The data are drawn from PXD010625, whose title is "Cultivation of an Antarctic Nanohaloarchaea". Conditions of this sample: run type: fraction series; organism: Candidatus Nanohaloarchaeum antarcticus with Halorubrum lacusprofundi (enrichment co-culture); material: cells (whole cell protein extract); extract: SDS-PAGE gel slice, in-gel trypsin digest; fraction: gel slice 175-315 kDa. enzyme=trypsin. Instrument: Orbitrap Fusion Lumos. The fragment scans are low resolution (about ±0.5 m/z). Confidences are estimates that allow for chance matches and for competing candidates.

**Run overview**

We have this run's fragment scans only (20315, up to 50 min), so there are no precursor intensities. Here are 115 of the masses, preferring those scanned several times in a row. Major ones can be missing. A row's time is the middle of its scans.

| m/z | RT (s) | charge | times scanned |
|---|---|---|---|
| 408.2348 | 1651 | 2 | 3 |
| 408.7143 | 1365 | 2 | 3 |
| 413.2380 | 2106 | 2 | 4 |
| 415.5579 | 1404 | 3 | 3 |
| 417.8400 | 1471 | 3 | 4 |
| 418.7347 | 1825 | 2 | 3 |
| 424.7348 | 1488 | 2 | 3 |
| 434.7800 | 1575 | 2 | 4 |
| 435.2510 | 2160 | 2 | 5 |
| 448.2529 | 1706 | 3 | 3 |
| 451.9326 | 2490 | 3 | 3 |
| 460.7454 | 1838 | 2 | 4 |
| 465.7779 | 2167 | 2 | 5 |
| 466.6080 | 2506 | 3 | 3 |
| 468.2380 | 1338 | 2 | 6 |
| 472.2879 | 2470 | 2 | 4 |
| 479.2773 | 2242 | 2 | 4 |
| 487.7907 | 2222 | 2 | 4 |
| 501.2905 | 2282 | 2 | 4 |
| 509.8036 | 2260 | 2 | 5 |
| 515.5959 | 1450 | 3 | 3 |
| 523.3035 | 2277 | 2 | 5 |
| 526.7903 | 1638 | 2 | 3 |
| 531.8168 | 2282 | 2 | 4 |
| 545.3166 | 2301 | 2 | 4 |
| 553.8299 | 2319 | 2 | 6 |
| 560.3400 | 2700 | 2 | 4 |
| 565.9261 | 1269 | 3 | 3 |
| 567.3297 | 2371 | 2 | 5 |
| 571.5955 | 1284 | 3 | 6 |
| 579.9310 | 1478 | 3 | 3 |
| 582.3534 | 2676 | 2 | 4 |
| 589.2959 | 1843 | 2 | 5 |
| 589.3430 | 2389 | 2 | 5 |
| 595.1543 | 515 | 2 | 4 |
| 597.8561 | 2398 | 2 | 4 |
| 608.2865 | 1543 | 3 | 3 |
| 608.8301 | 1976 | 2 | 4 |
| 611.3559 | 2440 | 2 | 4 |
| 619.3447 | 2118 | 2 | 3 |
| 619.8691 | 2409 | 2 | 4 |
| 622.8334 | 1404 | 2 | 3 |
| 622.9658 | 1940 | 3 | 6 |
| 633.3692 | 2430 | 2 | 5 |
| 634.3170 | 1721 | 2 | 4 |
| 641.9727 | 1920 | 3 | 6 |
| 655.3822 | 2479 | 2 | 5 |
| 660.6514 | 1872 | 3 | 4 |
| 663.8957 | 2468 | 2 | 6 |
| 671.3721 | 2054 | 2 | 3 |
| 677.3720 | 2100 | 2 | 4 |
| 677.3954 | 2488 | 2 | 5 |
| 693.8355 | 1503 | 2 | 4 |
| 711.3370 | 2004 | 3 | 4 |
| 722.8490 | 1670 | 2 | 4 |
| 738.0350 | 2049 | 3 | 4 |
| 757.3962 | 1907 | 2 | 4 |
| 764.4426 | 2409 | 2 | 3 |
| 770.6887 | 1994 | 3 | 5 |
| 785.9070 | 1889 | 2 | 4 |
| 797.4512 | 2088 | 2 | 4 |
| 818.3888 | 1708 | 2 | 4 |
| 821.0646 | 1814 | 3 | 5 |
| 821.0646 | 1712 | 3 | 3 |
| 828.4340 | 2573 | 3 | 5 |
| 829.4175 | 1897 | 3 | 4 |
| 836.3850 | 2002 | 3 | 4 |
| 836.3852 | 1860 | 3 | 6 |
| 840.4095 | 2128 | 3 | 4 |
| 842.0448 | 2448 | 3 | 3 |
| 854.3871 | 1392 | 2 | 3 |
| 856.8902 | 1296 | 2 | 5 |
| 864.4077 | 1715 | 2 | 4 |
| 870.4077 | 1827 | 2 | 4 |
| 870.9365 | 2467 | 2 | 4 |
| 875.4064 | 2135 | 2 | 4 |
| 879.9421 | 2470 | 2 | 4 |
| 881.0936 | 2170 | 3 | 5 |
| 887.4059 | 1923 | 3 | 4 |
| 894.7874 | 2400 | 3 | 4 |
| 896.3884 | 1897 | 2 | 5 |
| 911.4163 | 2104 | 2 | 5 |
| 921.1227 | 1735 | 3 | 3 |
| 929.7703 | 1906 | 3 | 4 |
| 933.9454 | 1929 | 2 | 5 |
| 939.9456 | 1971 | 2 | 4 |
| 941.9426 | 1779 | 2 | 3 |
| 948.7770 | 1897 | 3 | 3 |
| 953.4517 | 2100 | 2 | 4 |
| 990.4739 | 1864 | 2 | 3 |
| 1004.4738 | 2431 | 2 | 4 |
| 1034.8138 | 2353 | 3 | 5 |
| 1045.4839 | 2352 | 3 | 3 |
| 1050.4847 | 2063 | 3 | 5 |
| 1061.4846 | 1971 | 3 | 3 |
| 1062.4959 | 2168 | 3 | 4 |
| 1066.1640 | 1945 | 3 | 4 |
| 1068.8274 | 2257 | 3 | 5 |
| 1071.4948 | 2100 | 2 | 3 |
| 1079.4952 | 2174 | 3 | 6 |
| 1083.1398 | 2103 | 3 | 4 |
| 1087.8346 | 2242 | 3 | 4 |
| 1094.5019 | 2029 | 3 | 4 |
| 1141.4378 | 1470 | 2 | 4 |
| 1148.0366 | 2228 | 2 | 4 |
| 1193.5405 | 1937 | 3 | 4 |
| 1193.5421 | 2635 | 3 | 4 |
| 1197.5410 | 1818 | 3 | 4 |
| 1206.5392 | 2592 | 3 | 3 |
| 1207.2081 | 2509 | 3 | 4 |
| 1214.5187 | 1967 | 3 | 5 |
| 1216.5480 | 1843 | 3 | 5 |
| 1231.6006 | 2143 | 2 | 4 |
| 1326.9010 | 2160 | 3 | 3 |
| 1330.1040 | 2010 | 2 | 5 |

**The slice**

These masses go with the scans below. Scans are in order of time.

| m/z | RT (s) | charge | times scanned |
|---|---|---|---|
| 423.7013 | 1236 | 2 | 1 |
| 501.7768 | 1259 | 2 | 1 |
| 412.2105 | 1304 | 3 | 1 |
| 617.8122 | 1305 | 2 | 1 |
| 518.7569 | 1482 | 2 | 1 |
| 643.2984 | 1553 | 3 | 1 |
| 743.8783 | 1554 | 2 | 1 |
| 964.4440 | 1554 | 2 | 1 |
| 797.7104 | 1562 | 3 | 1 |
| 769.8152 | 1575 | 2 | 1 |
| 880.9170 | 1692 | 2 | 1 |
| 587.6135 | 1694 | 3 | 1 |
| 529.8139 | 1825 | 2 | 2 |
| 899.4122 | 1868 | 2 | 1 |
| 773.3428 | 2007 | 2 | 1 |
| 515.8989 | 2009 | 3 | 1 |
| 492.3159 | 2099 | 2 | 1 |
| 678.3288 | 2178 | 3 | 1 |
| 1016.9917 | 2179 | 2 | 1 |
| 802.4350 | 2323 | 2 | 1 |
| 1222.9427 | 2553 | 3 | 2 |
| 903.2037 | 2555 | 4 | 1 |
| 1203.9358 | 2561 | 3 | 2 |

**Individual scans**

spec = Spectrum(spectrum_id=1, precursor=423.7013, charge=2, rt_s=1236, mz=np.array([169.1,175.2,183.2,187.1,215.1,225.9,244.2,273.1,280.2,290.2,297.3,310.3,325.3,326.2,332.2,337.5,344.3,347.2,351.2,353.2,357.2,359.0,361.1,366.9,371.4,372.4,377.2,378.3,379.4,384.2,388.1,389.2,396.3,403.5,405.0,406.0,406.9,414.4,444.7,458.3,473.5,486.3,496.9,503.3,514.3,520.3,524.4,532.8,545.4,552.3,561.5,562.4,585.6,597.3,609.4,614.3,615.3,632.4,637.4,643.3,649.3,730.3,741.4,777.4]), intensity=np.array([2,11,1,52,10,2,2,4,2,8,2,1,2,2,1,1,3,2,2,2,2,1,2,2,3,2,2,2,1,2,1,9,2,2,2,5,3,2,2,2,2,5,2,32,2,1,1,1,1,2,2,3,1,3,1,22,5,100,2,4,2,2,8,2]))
Labelled peaks: 175.2 (y1 +R) | 290.2 (y2 +D) | 389.2 (y3 +V) | 503.3 (y4 +N) | 632.4 (y5 +E) | 215.1 (b2 +DV) | 344.3 (b3 +E) | 273.1 (y2-NH3) | 486.3 (y4-NH3) | 614.3 (y5-H2O) | 326.2 (b3-H2O) | 187.1 (a2)
Sequence: DVENVDR 99%

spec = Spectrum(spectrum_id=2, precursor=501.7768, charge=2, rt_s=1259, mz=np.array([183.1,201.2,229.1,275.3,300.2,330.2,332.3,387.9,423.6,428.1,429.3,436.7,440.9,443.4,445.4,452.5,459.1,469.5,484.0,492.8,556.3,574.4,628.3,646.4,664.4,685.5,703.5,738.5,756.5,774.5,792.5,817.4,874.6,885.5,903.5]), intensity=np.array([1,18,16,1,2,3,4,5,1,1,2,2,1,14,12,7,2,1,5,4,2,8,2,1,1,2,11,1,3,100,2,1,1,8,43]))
Labelled peaks: 275.3 (y2 +KK) | 332.3 (y3 +G) | 445.4 (y4 +L) | 574.4 (y5 +E) | 703.5 (y6 +E) | 774.5 (y7 +A) | 387.9 (y7(2+)) | 903.5 (y8 +E) | 452.5 (y8(2+)) | 229.1 (b2 +VE) | 300.2 (b3 +A) | 685.5 (y6-H2O) | 756.5 (y7-H2O) | 885.5 (y8-H2O) | 443.4 (y8-H2O(2+)) | 201.2 (a2) | 492.8 (p-H2O(2+))
Sequence: VEAEELGKK 99%

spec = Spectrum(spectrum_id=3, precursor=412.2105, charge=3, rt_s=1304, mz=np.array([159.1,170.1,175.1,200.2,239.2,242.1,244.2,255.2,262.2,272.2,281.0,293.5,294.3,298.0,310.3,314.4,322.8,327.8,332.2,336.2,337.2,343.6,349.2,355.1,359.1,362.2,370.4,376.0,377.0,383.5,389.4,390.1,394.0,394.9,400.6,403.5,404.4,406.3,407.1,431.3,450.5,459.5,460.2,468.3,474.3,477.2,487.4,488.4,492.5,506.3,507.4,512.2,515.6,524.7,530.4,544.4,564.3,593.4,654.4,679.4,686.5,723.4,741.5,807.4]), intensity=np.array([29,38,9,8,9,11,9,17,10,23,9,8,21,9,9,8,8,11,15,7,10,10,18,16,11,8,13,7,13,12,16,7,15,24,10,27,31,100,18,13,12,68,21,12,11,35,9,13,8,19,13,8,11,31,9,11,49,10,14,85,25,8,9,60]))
Labelled peaks: 175.1 (y1 +R) | 262.2 (y2 +S) | 349.2 (y3 +S) | 406.3 (y4 +G) | 477.2 (y5 +A) | 239.2 (y5(2+)) | 564.3 (y6 +S) | 679.4 (y7 +D) | 807.4 (y8 +K) | 404.4 (y8(2+)) | 468.3 (y9(2+) +Q) | 524.7 (y10(2+) +L) | 336.2 (b5(2+)) | 487.4 (b9(2+)) | 244.2 (y2-H2O) | 332.2 (y3-NH3) | 272.2 (a2) | 159.1 (imm W) | 407.1 (y4+i)
Sequence: WLQKDSAGSSR 99%

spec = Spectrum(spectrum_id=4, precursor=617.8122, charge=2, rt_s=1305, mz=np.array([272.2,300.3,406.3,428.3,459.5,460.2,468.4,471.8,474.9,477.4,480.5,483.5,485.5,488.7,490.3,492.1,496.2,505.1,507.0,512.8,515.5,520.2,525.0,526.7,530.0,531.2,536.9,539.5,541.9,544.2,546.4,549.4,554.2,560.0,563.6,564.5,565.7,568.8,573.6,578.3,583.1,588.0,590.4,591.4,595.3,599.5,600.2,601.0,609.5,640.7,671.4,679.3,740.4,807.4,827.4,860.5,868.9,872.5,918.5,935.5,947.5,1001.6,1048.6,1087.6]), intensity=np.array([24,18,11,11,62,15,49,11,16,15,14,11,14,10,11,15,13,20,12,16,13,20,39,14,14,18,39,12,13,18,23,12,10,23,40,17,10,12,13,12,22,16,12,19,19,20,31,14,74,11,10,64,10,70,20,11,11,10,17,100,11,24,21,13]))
The same neutral mass as scan 3, at another charge and at about the same time. The peaks in common include scan 3's y4, y5, y7, y8, y9(2+) and y10(2+).
Labelled peaks: 406.3 (y4) | 477.4 (y5 +A) | 679.3 (y7 +DS) | 807.4 (y8 +K) | 935.5 (y9 +Q) | 468.4 (y9(2+)) | 1048.6 (y10 +L) | 525.0 (y10(2+)) | 300.3 (b2 +WL) | 428.3 (b3 +Q) | 671.4 (b5 +KD) | 459.5 (y9-H2O(2+)) | 740.4 (b6-H2O) | 272.2 (a2)
Sequence: WLQKDSAGSSR 99%

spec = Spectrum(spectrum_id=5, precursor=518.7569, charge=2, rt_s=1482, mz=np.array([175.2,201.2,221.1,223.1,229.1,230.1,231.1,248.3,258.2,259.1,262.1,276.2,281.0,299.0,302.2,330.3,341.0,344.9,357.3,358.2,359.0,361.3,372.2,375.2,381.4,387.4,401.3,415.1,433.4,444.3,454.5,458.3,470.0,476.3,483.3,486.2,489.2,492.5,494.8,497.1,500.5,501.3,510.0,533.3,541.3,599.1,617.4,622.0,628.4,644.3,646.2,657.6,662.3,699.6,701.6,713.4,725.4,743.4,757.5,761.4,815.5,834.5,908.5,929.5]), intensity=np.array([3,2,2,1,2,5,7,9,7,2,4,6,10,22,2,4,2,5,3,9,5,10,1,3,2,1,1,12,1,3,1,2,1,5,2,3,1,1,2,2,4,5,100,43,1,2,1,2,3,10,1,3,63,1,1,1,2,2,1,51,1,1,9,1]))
Labelled peaks: 175.2 (y1 +R) | 262.1 (y2 +S) | 361.3 (y3 +V) | 533.3 (y5 +GD) | 662.3 (y6 +E) | 761.4 (y7 +V) | 908.5 (y8 +F) | 276.2 (b2 +QF) | 375.2 (b3 +V) | 458.3 (y4-H2O) | 644.3 (y6-H2O) | 258.2 (b2-H2O) | 357.3 (b3-H2O) | 358.2 (b3-NH3) | 486.2 (b4-H2O) | 248.3 (a2) | 510.0 (p-H2O(2+))
Sequence: QFVEGDVSR 99%

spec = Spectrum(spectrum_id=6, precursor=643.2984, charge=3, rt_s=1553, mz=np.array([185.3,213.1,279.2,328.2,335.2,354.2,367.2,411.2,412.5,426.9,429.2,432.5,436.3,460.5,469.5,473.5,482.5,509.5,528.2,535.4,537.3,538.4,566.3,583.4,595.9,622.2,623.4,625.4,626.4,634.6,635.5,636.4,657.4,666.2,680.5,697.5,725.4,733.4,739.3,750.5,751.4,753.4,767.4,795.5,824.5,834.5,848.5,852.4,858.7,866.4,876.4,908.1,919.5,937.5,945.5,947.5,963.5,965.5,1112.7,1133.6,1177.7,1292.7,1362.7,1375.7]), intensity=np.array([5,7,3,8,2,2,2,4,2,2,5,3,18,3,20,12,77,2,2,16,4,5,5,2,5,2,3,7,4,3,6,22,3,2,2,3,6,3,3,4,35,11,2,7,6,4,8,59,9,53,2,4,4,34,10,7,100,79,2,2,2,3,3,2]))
Labelled peaks: 335.2 (y2 +C[Carbamidomethyl]R) | 436.3 (y3 +T) | 535.4 (y4 +V) | 636.4 (y5 +T) | 751.4 (y6 +D) | 866.4 (y7 +D) | 963.5 (y8 +P) | 482.5 (y8(2+)) | 1133.6 (y10 +GL) | 1362.7 (y13 +GGD) | 750.5 (y14(2+) +H) | 858.7 (y16(2+) +SE) | 908.1 (y17(2+) +V) | 213.1 (b2 +IV) | 429.2 (b4 +SE) | 566.3 (b5 +H) | 623.4 (b6 +G) | 680.5 (b7 +G) | 795.5 (b8 +D) | 852.4 (b9 +G) | 965.5 (b10 +L) | 1177.7 (b12 +PD) | 1292.7 (b13 +D) | 697.5 (b14(2+) +T) | 733.4 (y6-H2O) | 848.5 (y7-H2O) | 945.5 (y8-H2O) | 473.5 (y8-H2O(2+)) | 411.2 (b4-H2O) | 834.5 (b9-H2O) | 947.5 (b10-H2O) | 1375.7 (b14-H2O) | 185.3 (a2) | 538.4 (a5) | 767.4 (a8)
Sequence: IVSEHGGDGLPDDTVTC[Carbamidomethyl]R 99%

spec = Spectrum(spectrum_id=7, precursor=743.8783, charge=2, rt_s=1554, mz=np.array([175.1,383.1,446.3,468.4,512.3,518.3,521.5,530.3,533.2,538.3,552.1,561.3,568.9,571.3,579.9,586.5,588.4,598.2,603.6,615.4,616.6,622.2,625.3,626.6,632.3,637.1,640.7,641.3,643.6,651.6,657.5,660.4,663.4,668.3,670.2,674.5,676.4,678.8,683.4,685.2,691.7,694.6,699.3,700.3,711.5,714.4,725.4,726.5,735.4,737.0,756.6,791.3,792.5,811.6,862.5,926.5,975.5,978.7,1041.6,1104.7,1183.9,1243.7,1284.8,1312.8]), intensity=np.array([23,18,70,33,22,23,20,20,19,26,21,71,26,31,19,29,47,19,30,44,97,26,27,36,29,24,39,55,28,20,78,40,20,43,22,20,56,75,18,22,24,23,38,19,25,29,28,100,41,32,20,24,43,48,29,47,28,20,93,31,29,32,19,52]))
Labelled peaks: 175.1 (y1 +R) | 446.3 (y4 +AAE) | 561.3 (y5 +D) | 676.4 (y6 +D) | 791.3 (y7 +D) | 862.5 (y8 +A) | 975.5 (y9 +L) | 1104.7 (y10 +E) | 512.3 (b4) | 811.6 (b7 +LAD) | 926.5 (b8 +D) | 1041.6 (b9 +D) | 521.5 (b9(2+)) | 1312.8 (b12 +AAE)
Sequence: LIRELADDDAAER 99%

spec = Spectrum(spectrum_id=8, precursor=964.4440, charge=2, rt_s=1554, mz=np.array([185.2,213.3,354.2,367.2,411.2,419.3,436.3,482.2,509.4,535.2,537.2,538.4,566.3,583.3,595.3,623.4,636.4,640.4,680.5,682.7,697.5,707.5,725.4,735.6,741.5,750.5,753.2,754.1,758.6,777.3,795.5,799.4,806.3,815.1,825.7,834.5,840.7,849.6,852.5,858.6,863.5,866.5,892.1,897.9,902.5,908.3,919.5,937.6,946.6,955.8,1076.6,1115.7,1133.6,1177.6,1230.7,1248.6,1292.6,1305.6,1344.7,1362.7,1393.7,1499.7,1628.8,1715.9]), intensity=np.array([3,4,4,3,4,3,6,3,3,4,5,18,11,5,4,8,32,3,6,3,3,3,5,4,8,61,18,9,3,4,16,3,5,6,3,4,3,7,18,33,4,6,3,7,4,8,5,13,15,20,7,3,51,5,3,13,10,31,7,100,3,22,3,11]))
Same neutral mass as scan 6, in a different charge state and at about the same time. The peaks in common include that scan's y4, y5, y7, y10, y13, y14(2+), y16(2+) and y17(2+).
Labelled peaks: 436.3 (y3 +TC[Carbamidomethyl]R) | 535.2 (y4 +V) | 636.4 (y5 +T) | 866.5 (y7 +DD) | 1076.6 (y9 +LP) | 1133.6 (y10 +G) | 1248.6 (y11 +D) | 1305.6 (y12 +G) | 1362.7 (y13 +G) | 1499.7 (y14 +H) | 750.5 (y14(2+)) | 1628.8 (y15 +E) | 815.1 (y15(2+)) | 1715.9 (y16 +S) | 858.6 (y16(2+)) | 908.3 (y17(2+) +V) | 213.3 (b2 +IV) | 566.3 (b5 +SEH) | 623.4 (b6 +G) | 680.5 (b7 +G) | 795.5 (b8 +D) | 852.5 (b9 +G) | 1177.6 (b12 +LPD) | 1292.6 (b13 +D) | 1393.7 (b14 +T) | 419.3 (y3-NH3) | 1115.7 (y10-H2O) | 1230.7 (y11-H2O) | 1344.7 (y13-H2O) | 741.5 (y14-H2O(2+)) | 411.2 (b4-H2O) | 834.5 (b9-H2O) | 185.2 (a2) | 538.4 (a5) | 937.6 (a10) | 955.8 (p-H2O(2+))
Sequence: IVSEHGGDGLPDDTVTC[Carbamidomethyl]R 99%

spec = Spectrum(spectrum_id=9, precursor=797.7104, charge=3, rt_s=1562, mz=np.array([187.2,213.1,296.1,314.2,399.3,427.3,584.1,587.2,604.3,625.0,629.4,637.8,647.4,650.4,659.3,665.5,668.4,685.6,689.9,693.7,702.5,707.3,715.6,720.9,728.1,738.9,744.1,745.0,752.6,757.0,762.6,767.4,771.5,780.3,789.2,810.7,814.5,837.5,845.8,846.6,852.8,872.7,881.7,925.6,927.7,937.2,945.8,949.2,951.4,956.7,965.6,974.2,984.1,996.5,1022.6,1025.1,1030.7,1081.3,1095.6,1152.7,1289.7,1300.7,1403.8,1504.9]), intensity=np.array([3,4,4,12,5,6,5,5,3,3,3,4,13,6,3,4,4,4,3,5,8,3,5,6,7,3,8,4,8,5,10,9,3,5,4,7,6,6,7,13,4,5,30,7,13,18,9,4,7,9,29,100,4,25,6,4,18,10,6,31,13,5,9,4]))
Labelled peaks: 647.4 (y6) | 762.6 (y7 +D) | 925.6 (y8 +Y) | 996.5 (y9 +A) | 1095.6 (y10 +V) | 1152.7 (y11 +G) | 1289.7 (y12 +H) | 1403.8 (y13 +N) | 702.5 (y13(2+)) | 1504.9 (y14 +T) | 810.7 (y15(2+) +D) | 881.7 (y17(2+) +AA) | 945.8 (y18(2+) +Q) | 974.2 (y19(2+) +G) | 1030.7 (y20(2+) +I) | 1081.3 (y21(2+) +T) | 629.4 (y6-H2O) | 744.1 (y14-H2O(2+)) | 213.1 (b2-H2O) | 314.2 (b3-H2O) | 427.3 (b4-H2O)
Sequence: ETTIGQAADTNHGVAYDSNTAVR 99%

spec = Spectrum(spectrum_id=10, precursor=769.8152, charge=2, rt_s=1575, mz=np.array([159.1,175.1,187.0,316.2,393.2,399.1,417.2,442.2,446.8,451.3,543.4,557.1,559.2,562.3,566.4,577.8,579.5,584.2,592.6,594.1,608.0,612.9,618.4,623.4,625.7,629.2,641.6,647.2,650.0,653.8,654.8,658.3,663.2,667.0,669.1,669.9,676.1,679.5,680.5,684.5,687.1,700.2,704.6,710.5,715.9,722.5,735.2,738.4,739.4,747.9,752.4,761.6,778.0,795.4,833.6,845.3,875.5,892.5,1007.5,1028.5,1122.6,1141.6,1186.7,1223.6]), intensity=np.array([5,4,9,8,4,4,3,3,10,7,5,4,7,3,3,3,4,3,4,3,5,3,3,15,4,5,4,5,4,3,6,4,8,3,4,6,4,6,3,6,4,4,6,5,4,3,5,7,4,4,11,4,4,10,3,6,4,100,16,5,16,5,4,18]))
Labelled peaks: 175.1 (y1 +R) | 451.3 (y3 +LY) | 566.4 (y4 +D) | 623.4 (y5 +G) | 738.4 (y6 +D) | 795.4 (y7 +G) | 892.5 (y8 +P) | 446.8 (y8(2+)) | 1007.5 (y9 +D) | 1122.6 (y10 +D) | 1223.6 (y11 +T) | 187.0 (b2 +DA) | 316.2 (b3 +E) | 417.2 (b4 +T) | 647.2 (b6 +DD) | 875.5 (y8-NH3) | 399.1 (b4-H2O) | 159.1 (a2) | 739.4 (y6+i)
Sequence: DAETDDPGDGDLYR 99%

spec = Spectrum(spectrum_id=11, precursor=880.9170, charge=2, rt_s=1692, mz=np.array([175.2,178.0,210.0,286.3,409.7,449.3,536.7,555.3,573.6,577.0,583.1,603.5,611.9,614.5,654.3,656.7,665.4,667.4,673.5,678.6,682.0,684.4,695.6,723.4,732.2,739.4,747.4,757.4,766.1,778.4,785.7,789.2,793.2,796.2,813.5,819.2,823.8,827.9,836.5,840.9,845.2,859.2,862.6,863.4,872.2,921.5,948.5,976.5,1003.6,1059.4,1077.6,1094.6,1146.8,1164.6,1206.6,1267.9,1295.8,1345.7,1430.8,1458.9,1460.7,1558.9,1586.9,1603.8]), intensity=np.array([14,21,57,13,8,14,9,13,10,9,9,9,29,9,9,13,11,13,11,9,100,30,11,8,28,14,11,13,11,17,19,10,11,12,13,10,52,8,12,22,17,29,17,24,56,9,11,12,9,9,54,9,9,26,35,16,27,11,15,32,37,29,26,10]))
Labelled peaks: no ion series assigned
Sequence: none found

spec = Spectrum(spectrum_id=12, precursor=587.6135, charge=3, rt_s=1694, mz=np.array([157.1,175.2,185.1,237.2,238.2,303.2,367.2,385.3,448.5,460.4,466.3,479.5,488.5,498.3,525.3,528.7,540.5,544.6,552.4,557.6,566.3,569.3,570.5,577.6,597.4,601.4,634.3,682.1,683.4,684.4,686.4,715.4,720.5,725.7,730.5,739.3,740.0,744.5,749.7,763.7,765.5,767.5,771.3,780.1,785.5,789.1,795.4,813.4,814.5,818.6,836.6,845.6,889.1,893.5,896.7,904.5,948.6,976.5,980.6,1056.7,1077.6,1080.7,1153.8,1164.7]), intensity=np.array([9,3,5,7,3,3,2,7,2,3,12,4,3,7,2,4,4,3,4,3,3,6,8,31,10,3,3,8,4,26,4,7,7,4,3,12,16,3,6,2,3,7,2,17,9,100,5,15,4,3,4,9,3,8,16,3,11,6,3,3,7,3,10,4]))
Labelled peaks: 175.2 (y1 +R) | 303.2 (y2 +Q) | 466.3 (y3 +Y) | 597.4 (y4 +M) | 684.4 (y5 +S) | 813.4 (y6 +E) | 976.5 (y7 +Y) | 682.1 (y10(2+) +R[Methyl]DT) | 739.3 (y11(2+) +D) | 789.1 (y12(2+) +V) | 845.6 (y13(2+) +L) | 785.5 (b7) | 948.6 (b8 +Y) | 1164.7 (b10 +ES) | 795.4 (y6-H2O) | 780.1 (y12-H2O(2+)) | 552.4 (b5-NH3) | 767.5 (b7-H2O) | 157.1 (y1-H2O or a2) | 814.5 (y6+i)
Sequence: ALVDR[Methyl]DTYESMYQR 45% / ALVD[Methyl]RDTYESMYQR 20% / ALVDRD[Methyl]TYESMYQR 20%
Too few site-determining ions to place the modification firmly.

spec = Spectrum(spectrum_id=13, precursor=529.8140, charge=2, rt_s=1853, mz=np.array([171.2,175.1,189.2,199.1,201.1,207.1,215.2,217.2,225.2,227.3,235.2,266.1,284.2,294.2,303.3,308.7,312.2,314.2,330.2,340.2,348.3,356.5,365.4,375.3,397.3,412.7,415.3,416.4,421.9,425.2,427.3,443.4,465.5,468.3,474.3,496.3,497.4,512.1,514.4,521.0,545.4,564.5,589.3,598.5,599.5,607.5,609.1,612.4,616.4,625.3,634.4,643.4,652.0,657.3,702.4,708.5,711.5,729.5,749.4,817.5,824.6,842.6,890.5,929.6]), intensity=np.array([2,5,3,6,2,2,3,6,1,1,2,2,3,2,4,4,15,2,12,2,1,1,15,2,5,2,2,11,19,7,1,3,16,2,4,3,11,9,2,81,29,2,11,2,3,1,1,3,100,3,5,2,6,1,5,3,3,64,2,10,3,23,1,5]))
Labelled peaks: 175.1 (y1 +R) | 303.3 (y2 +K) | 416.4 (y3 +L) | 545.4 (y4 +E) | 616.4 (y5 +A) | 308.7 (y5(2+)) | 729.5 (y6 +L) | 365.4 (y6(2+)) | 842.6 (y7 +L) | 421.9 (y7(2+)) | 929.6 (y8 +S) | 465.5 (y8(2+)) | 217.2 (b2 +ES) | 330.2 (b3 +L) | 443.4 (b4 +L) | 514.4 (b5 +A) | 643.4 (b6 +E) | 711.5 (y6-H2O) | 824.6 (y7-H2O) | 199.1 (b2-H2O) | 312.2 (b3-H2O) | 425.2 (b4-H2O) | 496.3 (b5-H2O) | 625.3 (b6-H2O) | 189.2 (a2) | 415.3 (a4) | 521.0 (p-H2O(2+))
Sequence: ESLLAELKR 99%

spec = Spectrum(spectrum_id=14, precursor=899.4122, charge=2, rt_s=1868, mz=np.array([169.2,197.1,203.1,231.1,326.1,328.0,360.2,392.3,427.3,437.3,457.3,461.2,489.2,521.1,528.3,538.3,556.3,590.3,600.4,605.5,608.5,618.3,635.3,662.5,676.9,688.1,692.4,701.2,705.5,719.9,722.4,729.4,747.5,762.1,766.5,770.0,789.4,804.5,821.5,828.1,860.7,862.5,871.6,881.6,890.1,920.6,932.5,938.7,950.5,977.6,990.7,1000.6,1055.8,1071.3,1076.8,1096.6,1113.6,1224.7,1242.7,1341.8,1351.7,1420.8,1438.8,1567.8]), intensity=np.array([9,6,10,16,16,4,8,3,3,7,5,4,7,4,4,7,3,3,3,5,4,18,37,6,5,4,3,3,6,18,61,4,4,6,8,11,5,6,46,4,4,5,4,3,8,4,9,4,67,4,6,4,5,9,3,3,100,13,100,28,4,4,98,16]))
Labelled peaks: 635.3 (y5) | 722.4 (y6 +S) | 821.5 (y7 +V) | 950.5 (y8 +E) | 1113.6 (y9 +Y) | 1242.7 (y10 +E) | 1341.8 (y11 +V) | 1438.8 (y12 +P) | 719.9 (y12(2+)) | 1567.8 (y13 +E) | 231.1 (b2 +TE) | 360.2 (b3 +E) | 457.3 (b4 +P) | 556.3 (b5 +V) | 977.6 (b8 +EYE) | 618.3 (y5-NH3) | 804.5 (y7-NH3) | 932.5 (y8-H2O) | 1096.6 (y9-NH3) | 1224.7 (y10-H2O) | 1420.8 (y12-H2O) | 203.1 (a2) | 528.3 (a5)
Sequence: TEEPVEYEVSPSFER 99%

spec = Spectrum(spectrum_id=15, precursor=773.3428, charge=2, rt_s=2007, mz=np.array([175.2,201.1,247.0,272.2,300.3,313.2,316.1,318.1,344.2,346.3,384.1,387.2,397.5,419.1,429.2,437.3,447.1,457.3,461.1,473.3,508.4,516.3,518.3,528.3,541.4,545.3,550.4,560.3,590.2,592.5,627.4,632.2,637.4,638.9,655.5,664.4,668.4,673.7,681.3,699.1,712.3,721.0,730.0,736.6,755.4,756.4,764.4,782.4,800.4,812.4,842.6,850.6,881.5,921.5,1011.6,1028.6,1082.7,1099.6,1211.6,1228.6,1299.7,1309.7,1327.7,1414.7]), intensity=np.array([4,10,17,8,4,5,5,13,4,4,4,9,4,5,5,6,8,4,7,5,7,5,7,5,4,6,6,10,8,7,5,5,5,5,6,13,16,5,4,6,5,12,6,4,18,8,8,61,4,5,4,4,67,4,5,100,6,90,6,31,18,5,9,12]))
Labelled peaks: 175.2 (y1 +R) | 437.3 (y3 +YV) | 508.4 (y4 +A) | 668.4 (y5 +C[Carbamidomethyl]) | 782.4 (y6 +N) | 881.5 (y7 +V) | 1028.6 (y8 +F) | 1099.6 (y9 +A) | 550.4 (y9(2+)) | 1228.6 (y10 +E) | 1299.7 (y11 +A) | 1414.7 (y12 +D) | 247.0 (b2 +MD) | 318.1 (b3 +A) | 447.1 (b4 +E) | 518.3 (b5 +A) | 1011.6 (y8-NH3) | 1211.6 (y10-NH3) | 300.3 (b3-H2O) | 429.2 (b4-H2O) | 637.4 (a6)
Sequence: MDAEAFVNC[Carbamidomethyl]AYVR 99%

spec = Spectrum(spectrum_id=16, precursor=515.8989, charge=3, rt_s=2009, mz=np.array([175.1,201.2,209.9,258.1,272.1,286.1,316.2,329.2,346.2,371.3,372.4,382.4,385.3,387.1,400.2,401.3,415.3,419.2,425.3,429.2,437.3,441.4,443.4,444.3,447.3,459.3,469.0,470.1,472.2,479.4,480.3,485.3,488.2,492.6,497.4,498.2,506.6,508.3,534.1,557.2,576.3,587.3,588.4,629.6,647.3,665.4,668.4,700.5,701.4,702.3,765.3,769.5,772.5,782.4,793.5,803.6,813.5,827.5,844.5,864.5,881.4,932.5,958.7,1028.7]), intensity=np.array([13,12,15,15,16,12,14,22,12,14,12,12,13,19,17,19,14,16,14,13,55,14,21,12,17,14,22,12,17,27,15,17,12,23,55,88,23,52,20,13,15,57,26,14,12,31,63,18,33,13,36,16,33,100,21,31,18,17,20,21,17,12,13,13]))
The same neutral mass as scan 15, in a different charge state and at about the same time. Recurring here: that scan's b4, y1, y3, y4, y5, y6 and y7.
Labelled peaks: 175.1 (y1 +R) | 437.3 (y3 +YV) | 508.3 (y4 +A) | 668.4 (y5 +C[Carbamidomethyl]) | 782.4 (y6 +N) | 881.4 (y7 +V) | 441.4 (y7(2+)) | 447.3 (b4) | 665.4 (b6 +AF) | 864.5 (y7-NH3) | 429.2 (b4-H2O) | 647.3 (b6-H2O) | 419.2 (y3-H2O or a4)
Sequence: MDAEAFVNC[Carbamidomethyl]AYVR 99%

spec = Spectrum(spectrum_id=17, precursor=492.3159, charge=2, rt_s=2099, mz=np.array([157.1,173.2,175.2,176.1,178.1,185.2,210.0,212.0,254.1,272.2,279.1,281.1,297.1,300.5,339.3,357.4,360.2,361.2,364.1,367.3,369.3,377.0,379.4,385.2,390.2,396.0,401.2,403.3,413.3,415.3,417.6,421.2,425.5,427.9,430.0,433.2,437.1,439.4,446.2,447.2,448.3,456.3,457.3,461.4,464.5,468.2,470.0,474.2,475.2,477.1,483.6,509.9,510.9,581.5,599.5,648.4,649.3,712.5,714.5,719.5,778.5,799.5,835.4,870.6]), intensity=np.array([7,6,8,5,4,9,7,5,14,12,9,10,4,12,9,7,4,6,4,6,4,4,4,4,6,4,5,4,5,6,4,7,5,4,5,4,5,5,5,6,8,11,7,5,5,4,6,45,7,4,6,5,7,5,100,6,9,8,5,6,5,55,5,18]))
Labelled peaks: 175.2 (y1 +R) | 599.5 (y5) | 300.5 (y5(2+)) | 712.5 (y6 +I) | 799.5 (y7 +S) | 870.6 (y8 +A) | 185.2 (b2 +LA) | 272.2 (b3 +S) | 581.5 (y5-H2O) | 254.1 (b3-H2O) | 367.3 (b4-H2O)
Sequence: LASIPTLLR 99%

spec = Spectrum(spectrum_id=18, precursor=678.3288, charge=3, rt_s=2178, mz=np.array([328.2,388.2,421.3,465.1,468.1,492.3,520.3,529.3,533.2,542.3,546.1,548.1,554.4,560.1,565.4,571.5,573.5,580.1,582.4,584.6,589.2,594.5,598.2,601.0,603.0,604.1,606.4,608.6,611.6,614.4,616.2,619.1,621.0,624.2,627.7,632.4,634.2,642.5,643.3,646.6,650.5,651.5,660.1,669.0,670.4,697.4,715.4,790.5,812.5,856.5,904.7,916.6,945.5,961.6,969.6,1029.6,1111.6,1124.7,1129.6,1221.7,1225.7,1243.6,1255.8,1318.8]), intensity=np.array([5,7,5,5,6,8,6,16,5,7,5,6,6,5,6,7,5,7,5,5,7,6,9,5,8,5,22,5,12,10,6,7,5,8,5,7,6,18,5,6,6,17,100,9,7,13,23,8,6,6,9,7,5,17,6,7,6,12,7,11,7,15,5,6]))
Labelled peaks: 421.3 (y3 +VFR) | 492.3 (y4 +A) | 606.4 (y5 +N) | 790.5 (y7 +IA) | 904.7 (y8 +N) | 961.6 (y9 +G) | 1124.7 (y10 +Y) | 1221.7 (y11 +P) | 611.6 (y11(2+)) | 1318.8 (y12 +P) | 660.1 (y12(2+)) | 388.2 (b4) | 614.4 (b6 +PE) | 715.4 (b7 +T) | 812.5 (b8 +P) | 1129.6 (b11 +PYG) | 565.4 (b11(2+)) | 1243.6 (b12 +N) | 856.5 (b17(2+)) | 603.0 (y11-NH3(2+)) | 697.4 (b7-H2O) | 1111.6 (b11-H2O)
Sequence: ASNDPETPPYGNIANAVFR 99%

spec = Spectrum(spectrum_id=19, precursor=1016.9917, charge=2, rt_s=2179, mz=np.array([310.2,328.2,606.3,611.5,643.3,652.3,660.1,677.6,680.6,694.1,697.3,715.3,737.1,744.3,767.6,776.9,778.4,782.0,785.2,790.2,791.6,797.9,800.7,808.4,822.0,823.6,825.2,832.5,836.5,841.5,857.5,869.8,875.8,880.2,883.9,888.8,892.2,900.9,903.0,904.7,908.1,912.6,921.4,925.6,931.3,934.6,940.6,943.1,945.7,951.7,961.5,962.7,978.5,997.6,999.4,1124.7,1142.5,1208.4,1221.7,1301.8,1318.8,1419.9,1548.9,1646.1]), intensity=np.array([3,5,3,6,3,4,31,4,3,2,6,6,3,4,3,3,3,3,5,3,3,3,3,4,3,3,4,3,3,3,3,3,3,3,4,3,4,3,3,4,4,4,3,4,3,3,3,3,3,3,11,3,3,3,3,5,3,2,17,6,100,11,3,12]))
The same neutral mass as scan 18, in a different charge state and at about the same time. Recurring here: that scan's y5, y8, y9, y10, y11, y11(2+), y12 and y12(2+).
Labelled peaks: 606.3 (y5) | 677.6 (y6 +A) | 904.7 (y8 +NI) | 961.5 (y9 +G) | 1124.7 (y10 +Y) | 1221.7 (y11 +P) | 611.5 (y11(2+)) | 1318.8 (y12 +P) | 660.1 (y12(2+)) | 1419.9 (y13 +T) | 1548.9 (y14 +E) | 1646.1 (y15 +P) | 823.6 (y15(2+)) | 715.3 (b7) | 1301.8 (y12-NH3) | 697.3 (b7-H2O) | 962.7 (y9+i)
Sequence: ASNDPETPPYGNIANAVFR 99%

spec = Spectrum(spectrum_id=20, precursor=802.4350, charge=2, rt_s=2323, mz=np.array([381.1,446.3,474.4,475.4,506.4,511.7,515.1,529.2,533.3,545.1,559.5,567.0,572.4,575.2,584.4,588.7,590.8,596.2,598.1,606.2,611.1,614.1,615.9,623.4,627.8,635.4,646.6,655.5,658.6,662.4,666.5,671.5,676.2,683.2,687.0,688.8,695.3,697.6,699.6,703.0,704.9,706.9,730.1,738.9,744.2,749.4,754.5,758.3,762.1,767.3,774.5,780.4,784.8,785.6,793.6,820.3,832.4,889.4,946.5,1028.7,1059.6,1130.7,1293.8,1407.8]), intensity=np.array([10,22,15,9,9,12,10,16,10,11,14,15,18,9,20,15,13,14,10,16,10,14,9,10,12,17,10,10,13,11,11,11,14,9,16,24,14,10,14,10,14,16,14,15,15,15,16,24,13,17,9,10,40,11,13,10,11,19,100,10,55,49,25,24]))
Labelled peaks: 606.2 (y6) | 832.4 (y8 +LL) | 889.4 (y9 +G) | 946.5 (y10 +G) | 1059.6 (y11 +I) | 1130.7 (y12 +A) | 1293.8 (y13 +Y) | 1407.8 (y14 +N) | 474.4 (b4) | 545.1 (b5 +A) | 754.5 (b8-H2O) | 446.3 (a4) | 793.6 (p-H2O(2+))
Sequence: VPNYAIGGLLMGVGSR 99%

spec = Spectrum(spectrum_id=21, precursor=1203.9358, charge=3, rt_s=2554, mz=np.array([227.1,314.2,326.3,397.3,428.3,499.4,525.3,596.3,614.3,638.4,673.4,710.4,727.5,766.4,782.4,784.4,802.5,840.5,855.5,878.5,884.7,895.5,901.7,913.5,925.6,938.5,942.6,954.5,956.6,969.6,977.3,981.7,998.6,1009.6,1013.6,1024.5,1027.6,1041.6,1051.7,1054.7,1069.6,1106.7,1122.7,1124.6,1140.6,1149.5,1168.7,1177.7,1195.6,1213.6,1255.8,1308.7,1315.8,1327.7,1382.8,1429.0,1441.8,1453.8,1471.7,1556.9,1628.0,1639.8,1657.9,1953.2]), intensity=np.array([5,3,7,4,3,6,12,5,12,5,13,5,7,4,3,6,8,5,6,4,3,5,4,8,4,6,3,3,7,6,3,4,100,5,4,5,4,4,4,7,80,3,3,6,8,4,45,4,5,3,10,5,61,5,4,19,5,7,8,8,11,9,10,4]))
Labelled peaks: 673.4 (y7) | 802.5 (y8 +E) | 901.7 (y9 +V) | 998.6 (y10 +P) | 1069.6 (y11 +A) | 1168.7 (y12 +V) | 1315.8 (y13 +F) | 1429.0 (y14 +L) | 1556.9 (y15 +Q) | 1628.0 (y16 +A) | 1953.2 (y19 +PEV) | 977.3 (y19(2+)) | 614.3 (b6) | 913.5 (b9 +ADL) | 1213.6 (b13) | 1441.8 (b15 +LD) | 1657.9 (b17 +SE) | 1027.6 (b21(2+)) | 784.4 (y8-H2O) | 981.7 (y10-NH3) | 1051.7 (y11-H2O) | 596.3 (b6-H2O) | 782.4 (b8-H2O) | 895.5 (b9-H2O) | 1024.5 (b11-NH3) | 1124.6 (b12-H2O) | 1195.6 (b13-H2O) | 1308.7 (b14-H2O) | 1639.8 (b17-H2O) | 1013.6 (a11)
Sequence: SVPTDNADLGATALDSEPEVAQLFVAPVEGAGLAER 90%

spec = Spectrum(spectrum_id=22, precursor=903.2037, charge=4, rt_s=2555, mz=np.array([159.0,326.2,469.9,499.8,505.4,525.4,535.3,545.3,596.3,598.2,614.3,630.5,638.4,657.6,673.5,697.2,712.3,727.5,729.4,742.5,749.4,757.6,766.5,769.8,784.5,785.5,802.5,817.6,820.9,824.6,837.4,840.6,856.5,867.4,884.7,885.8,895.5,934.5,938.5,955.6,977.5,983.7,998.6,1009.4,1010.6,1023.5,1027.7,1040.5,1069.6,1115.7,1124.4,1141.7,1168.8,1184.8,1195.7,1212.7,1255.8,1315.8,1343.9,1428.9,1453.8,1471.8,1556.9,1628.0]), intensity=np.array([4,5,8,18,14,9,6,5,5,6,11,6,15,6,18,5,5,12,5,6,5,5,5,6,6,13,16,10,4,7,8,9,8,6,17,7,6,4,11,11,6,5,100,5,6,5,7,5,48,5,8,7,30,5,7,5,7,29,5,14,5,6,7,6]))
Same neutral mass as scan 21, at another charge and at about the same time. The peaks in common include scan 21's y8, y10, y11, y12, y13, y14, y15 and y16.
Labelled peaks: 545.3 (y5) | 673.5 (y7 +GA) | 802.5 (y8 +E) | 998.6 (y10 +PV) | 499.8 (y10(2+)) | 1069.6 (y11 +A) | 535.3 (y11(2+)) | 1168.8 (y12 +V) | 1315.8 (y13 +F) | 1428.9 (y14 +L) | 1556.9 (y15 +Q) | 1628.0 (y16 +A) | 614.3 (b6) | 1027.7 (b21(2+)) | 784.5 (y8-H2O) | 785.5 (y8-NH3) | 596.3 (b6-H2O) | 895.5 (b9-H2O) | 1023.5 (b11-H2O) | 1195.7 (b13-H2O) | 1212.7 (b24-H2O(2+))
Sequence: SVPTDNADLGATALDSEPEVAQLFVAPVEGAGLAER 90%

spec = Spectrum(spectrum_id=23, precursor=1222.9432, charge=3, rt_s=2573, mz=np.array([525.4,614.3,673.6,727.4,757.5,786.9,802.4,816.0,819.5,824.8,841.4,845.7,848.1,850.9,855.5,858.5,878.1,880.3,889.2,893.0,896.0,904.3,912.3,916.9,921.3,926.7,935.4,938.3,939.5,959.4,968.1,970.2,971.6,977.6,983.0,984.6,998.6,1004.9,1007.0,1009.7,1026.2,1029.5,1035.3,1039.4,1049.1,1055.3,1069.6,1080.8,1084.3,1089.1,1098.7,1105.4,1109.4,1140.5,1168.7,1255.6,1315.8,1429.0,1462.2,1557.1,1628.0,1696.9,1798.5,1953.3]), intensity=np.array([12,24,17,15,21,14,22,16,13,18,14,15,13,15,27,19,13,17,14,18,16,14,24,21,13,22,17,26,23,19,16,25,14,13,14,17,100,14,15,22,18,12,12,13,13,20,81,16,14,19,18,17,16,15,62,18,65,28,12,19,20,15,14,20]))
Labelled peaks: 673.6 (y7) | 802.4 (y8 +E) | 998.6 (y10 +PV) | 1069.6 (y11 +A) | 1168.7 (y12 +V) | 1315.8 (y13 +F) | 1429.0 (y14 +L) | 1557.1 (y15 +Q) | 1628.0 (y16 +A) | 1953.3 (y19 +PEV) | 614.3 (b6) | 1098.7 (b11) | 1696.9 (b17-H2O)
Sequence: SVPTDNAD[Carbamidomethyl]LGATALDSEPEVAQLFVAPVEGAGLAER 10% / [Carbamidomethyl]-SVPTDNADLGATALDSEPEVAQLFVAPVEGAGLAER 10% / SVPTD[Carbamidomethyl]NADLGATALDSEPEVAQLFVAPVEGAGLAER 5%
Too few site-determining ions to place the modification firmly.

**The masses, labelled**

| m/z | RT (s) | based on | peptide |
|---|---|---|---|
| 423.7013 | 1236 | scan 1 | DVENVDR |
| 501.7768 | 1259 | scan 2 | VEAEELGKK |
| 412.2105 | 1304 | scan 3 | WLQKDSAGSSR |
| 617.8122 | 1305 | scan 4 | WLQKDSAGSSR |
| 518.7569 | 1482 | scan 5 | QFVEGDVSR |
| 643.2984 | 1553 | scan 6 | IVSEHGGDGLPDDTVTC[Carbamidomethyl]R |
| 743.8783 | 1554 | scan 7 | LIRELADDDAAER |
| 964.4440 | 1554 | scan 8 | IVSEHGGDGLPDDTVTC[Carbamidomethyl]R |
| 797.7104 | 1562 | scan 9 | ETTIGQAADTNHGVAYDSNTAVR |
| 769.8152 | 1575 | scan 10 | DAETDDPGDGDLYR |
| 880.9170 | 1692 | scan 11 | unlabelled |
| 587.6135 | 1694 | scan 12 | ALVDR[Methyl]DTYESMYQR (site uncertain) |
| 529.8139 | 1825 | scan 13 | ESLLAELKR |
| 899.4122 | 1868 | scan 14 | TEEPVEYEVSPSFER |
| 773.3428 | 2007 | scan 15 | MDAEAFVNC[Carbamidomethyl]AYVR |
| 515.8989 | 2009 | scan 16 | MDAEAFVNC[Carbamidomethyl]AYVR |
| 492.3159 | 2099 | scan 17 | LASIPTLLR |
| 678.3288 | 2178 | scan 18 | ASNDPETPPYGNIANAVFR |
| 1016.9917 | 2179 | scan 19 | ASNDPETPPYGNIANAVFR |
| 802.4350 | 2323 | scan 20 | VPNYAIGGLLMGVGSR |
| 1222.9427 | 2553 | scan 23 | SVPTDNAD[Carbamidomethyl]LGATALDSEPEVAQLFVAPVEGAGLAER (only a guess) |
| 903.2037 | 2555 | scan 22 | SVPTDNADLGATALDSEPEVAQLFVAPVEGAGLAER |
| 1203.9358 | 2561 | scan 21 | SVPTDNADLGATALDSEPEVAQLFVAPVEGAGLAER |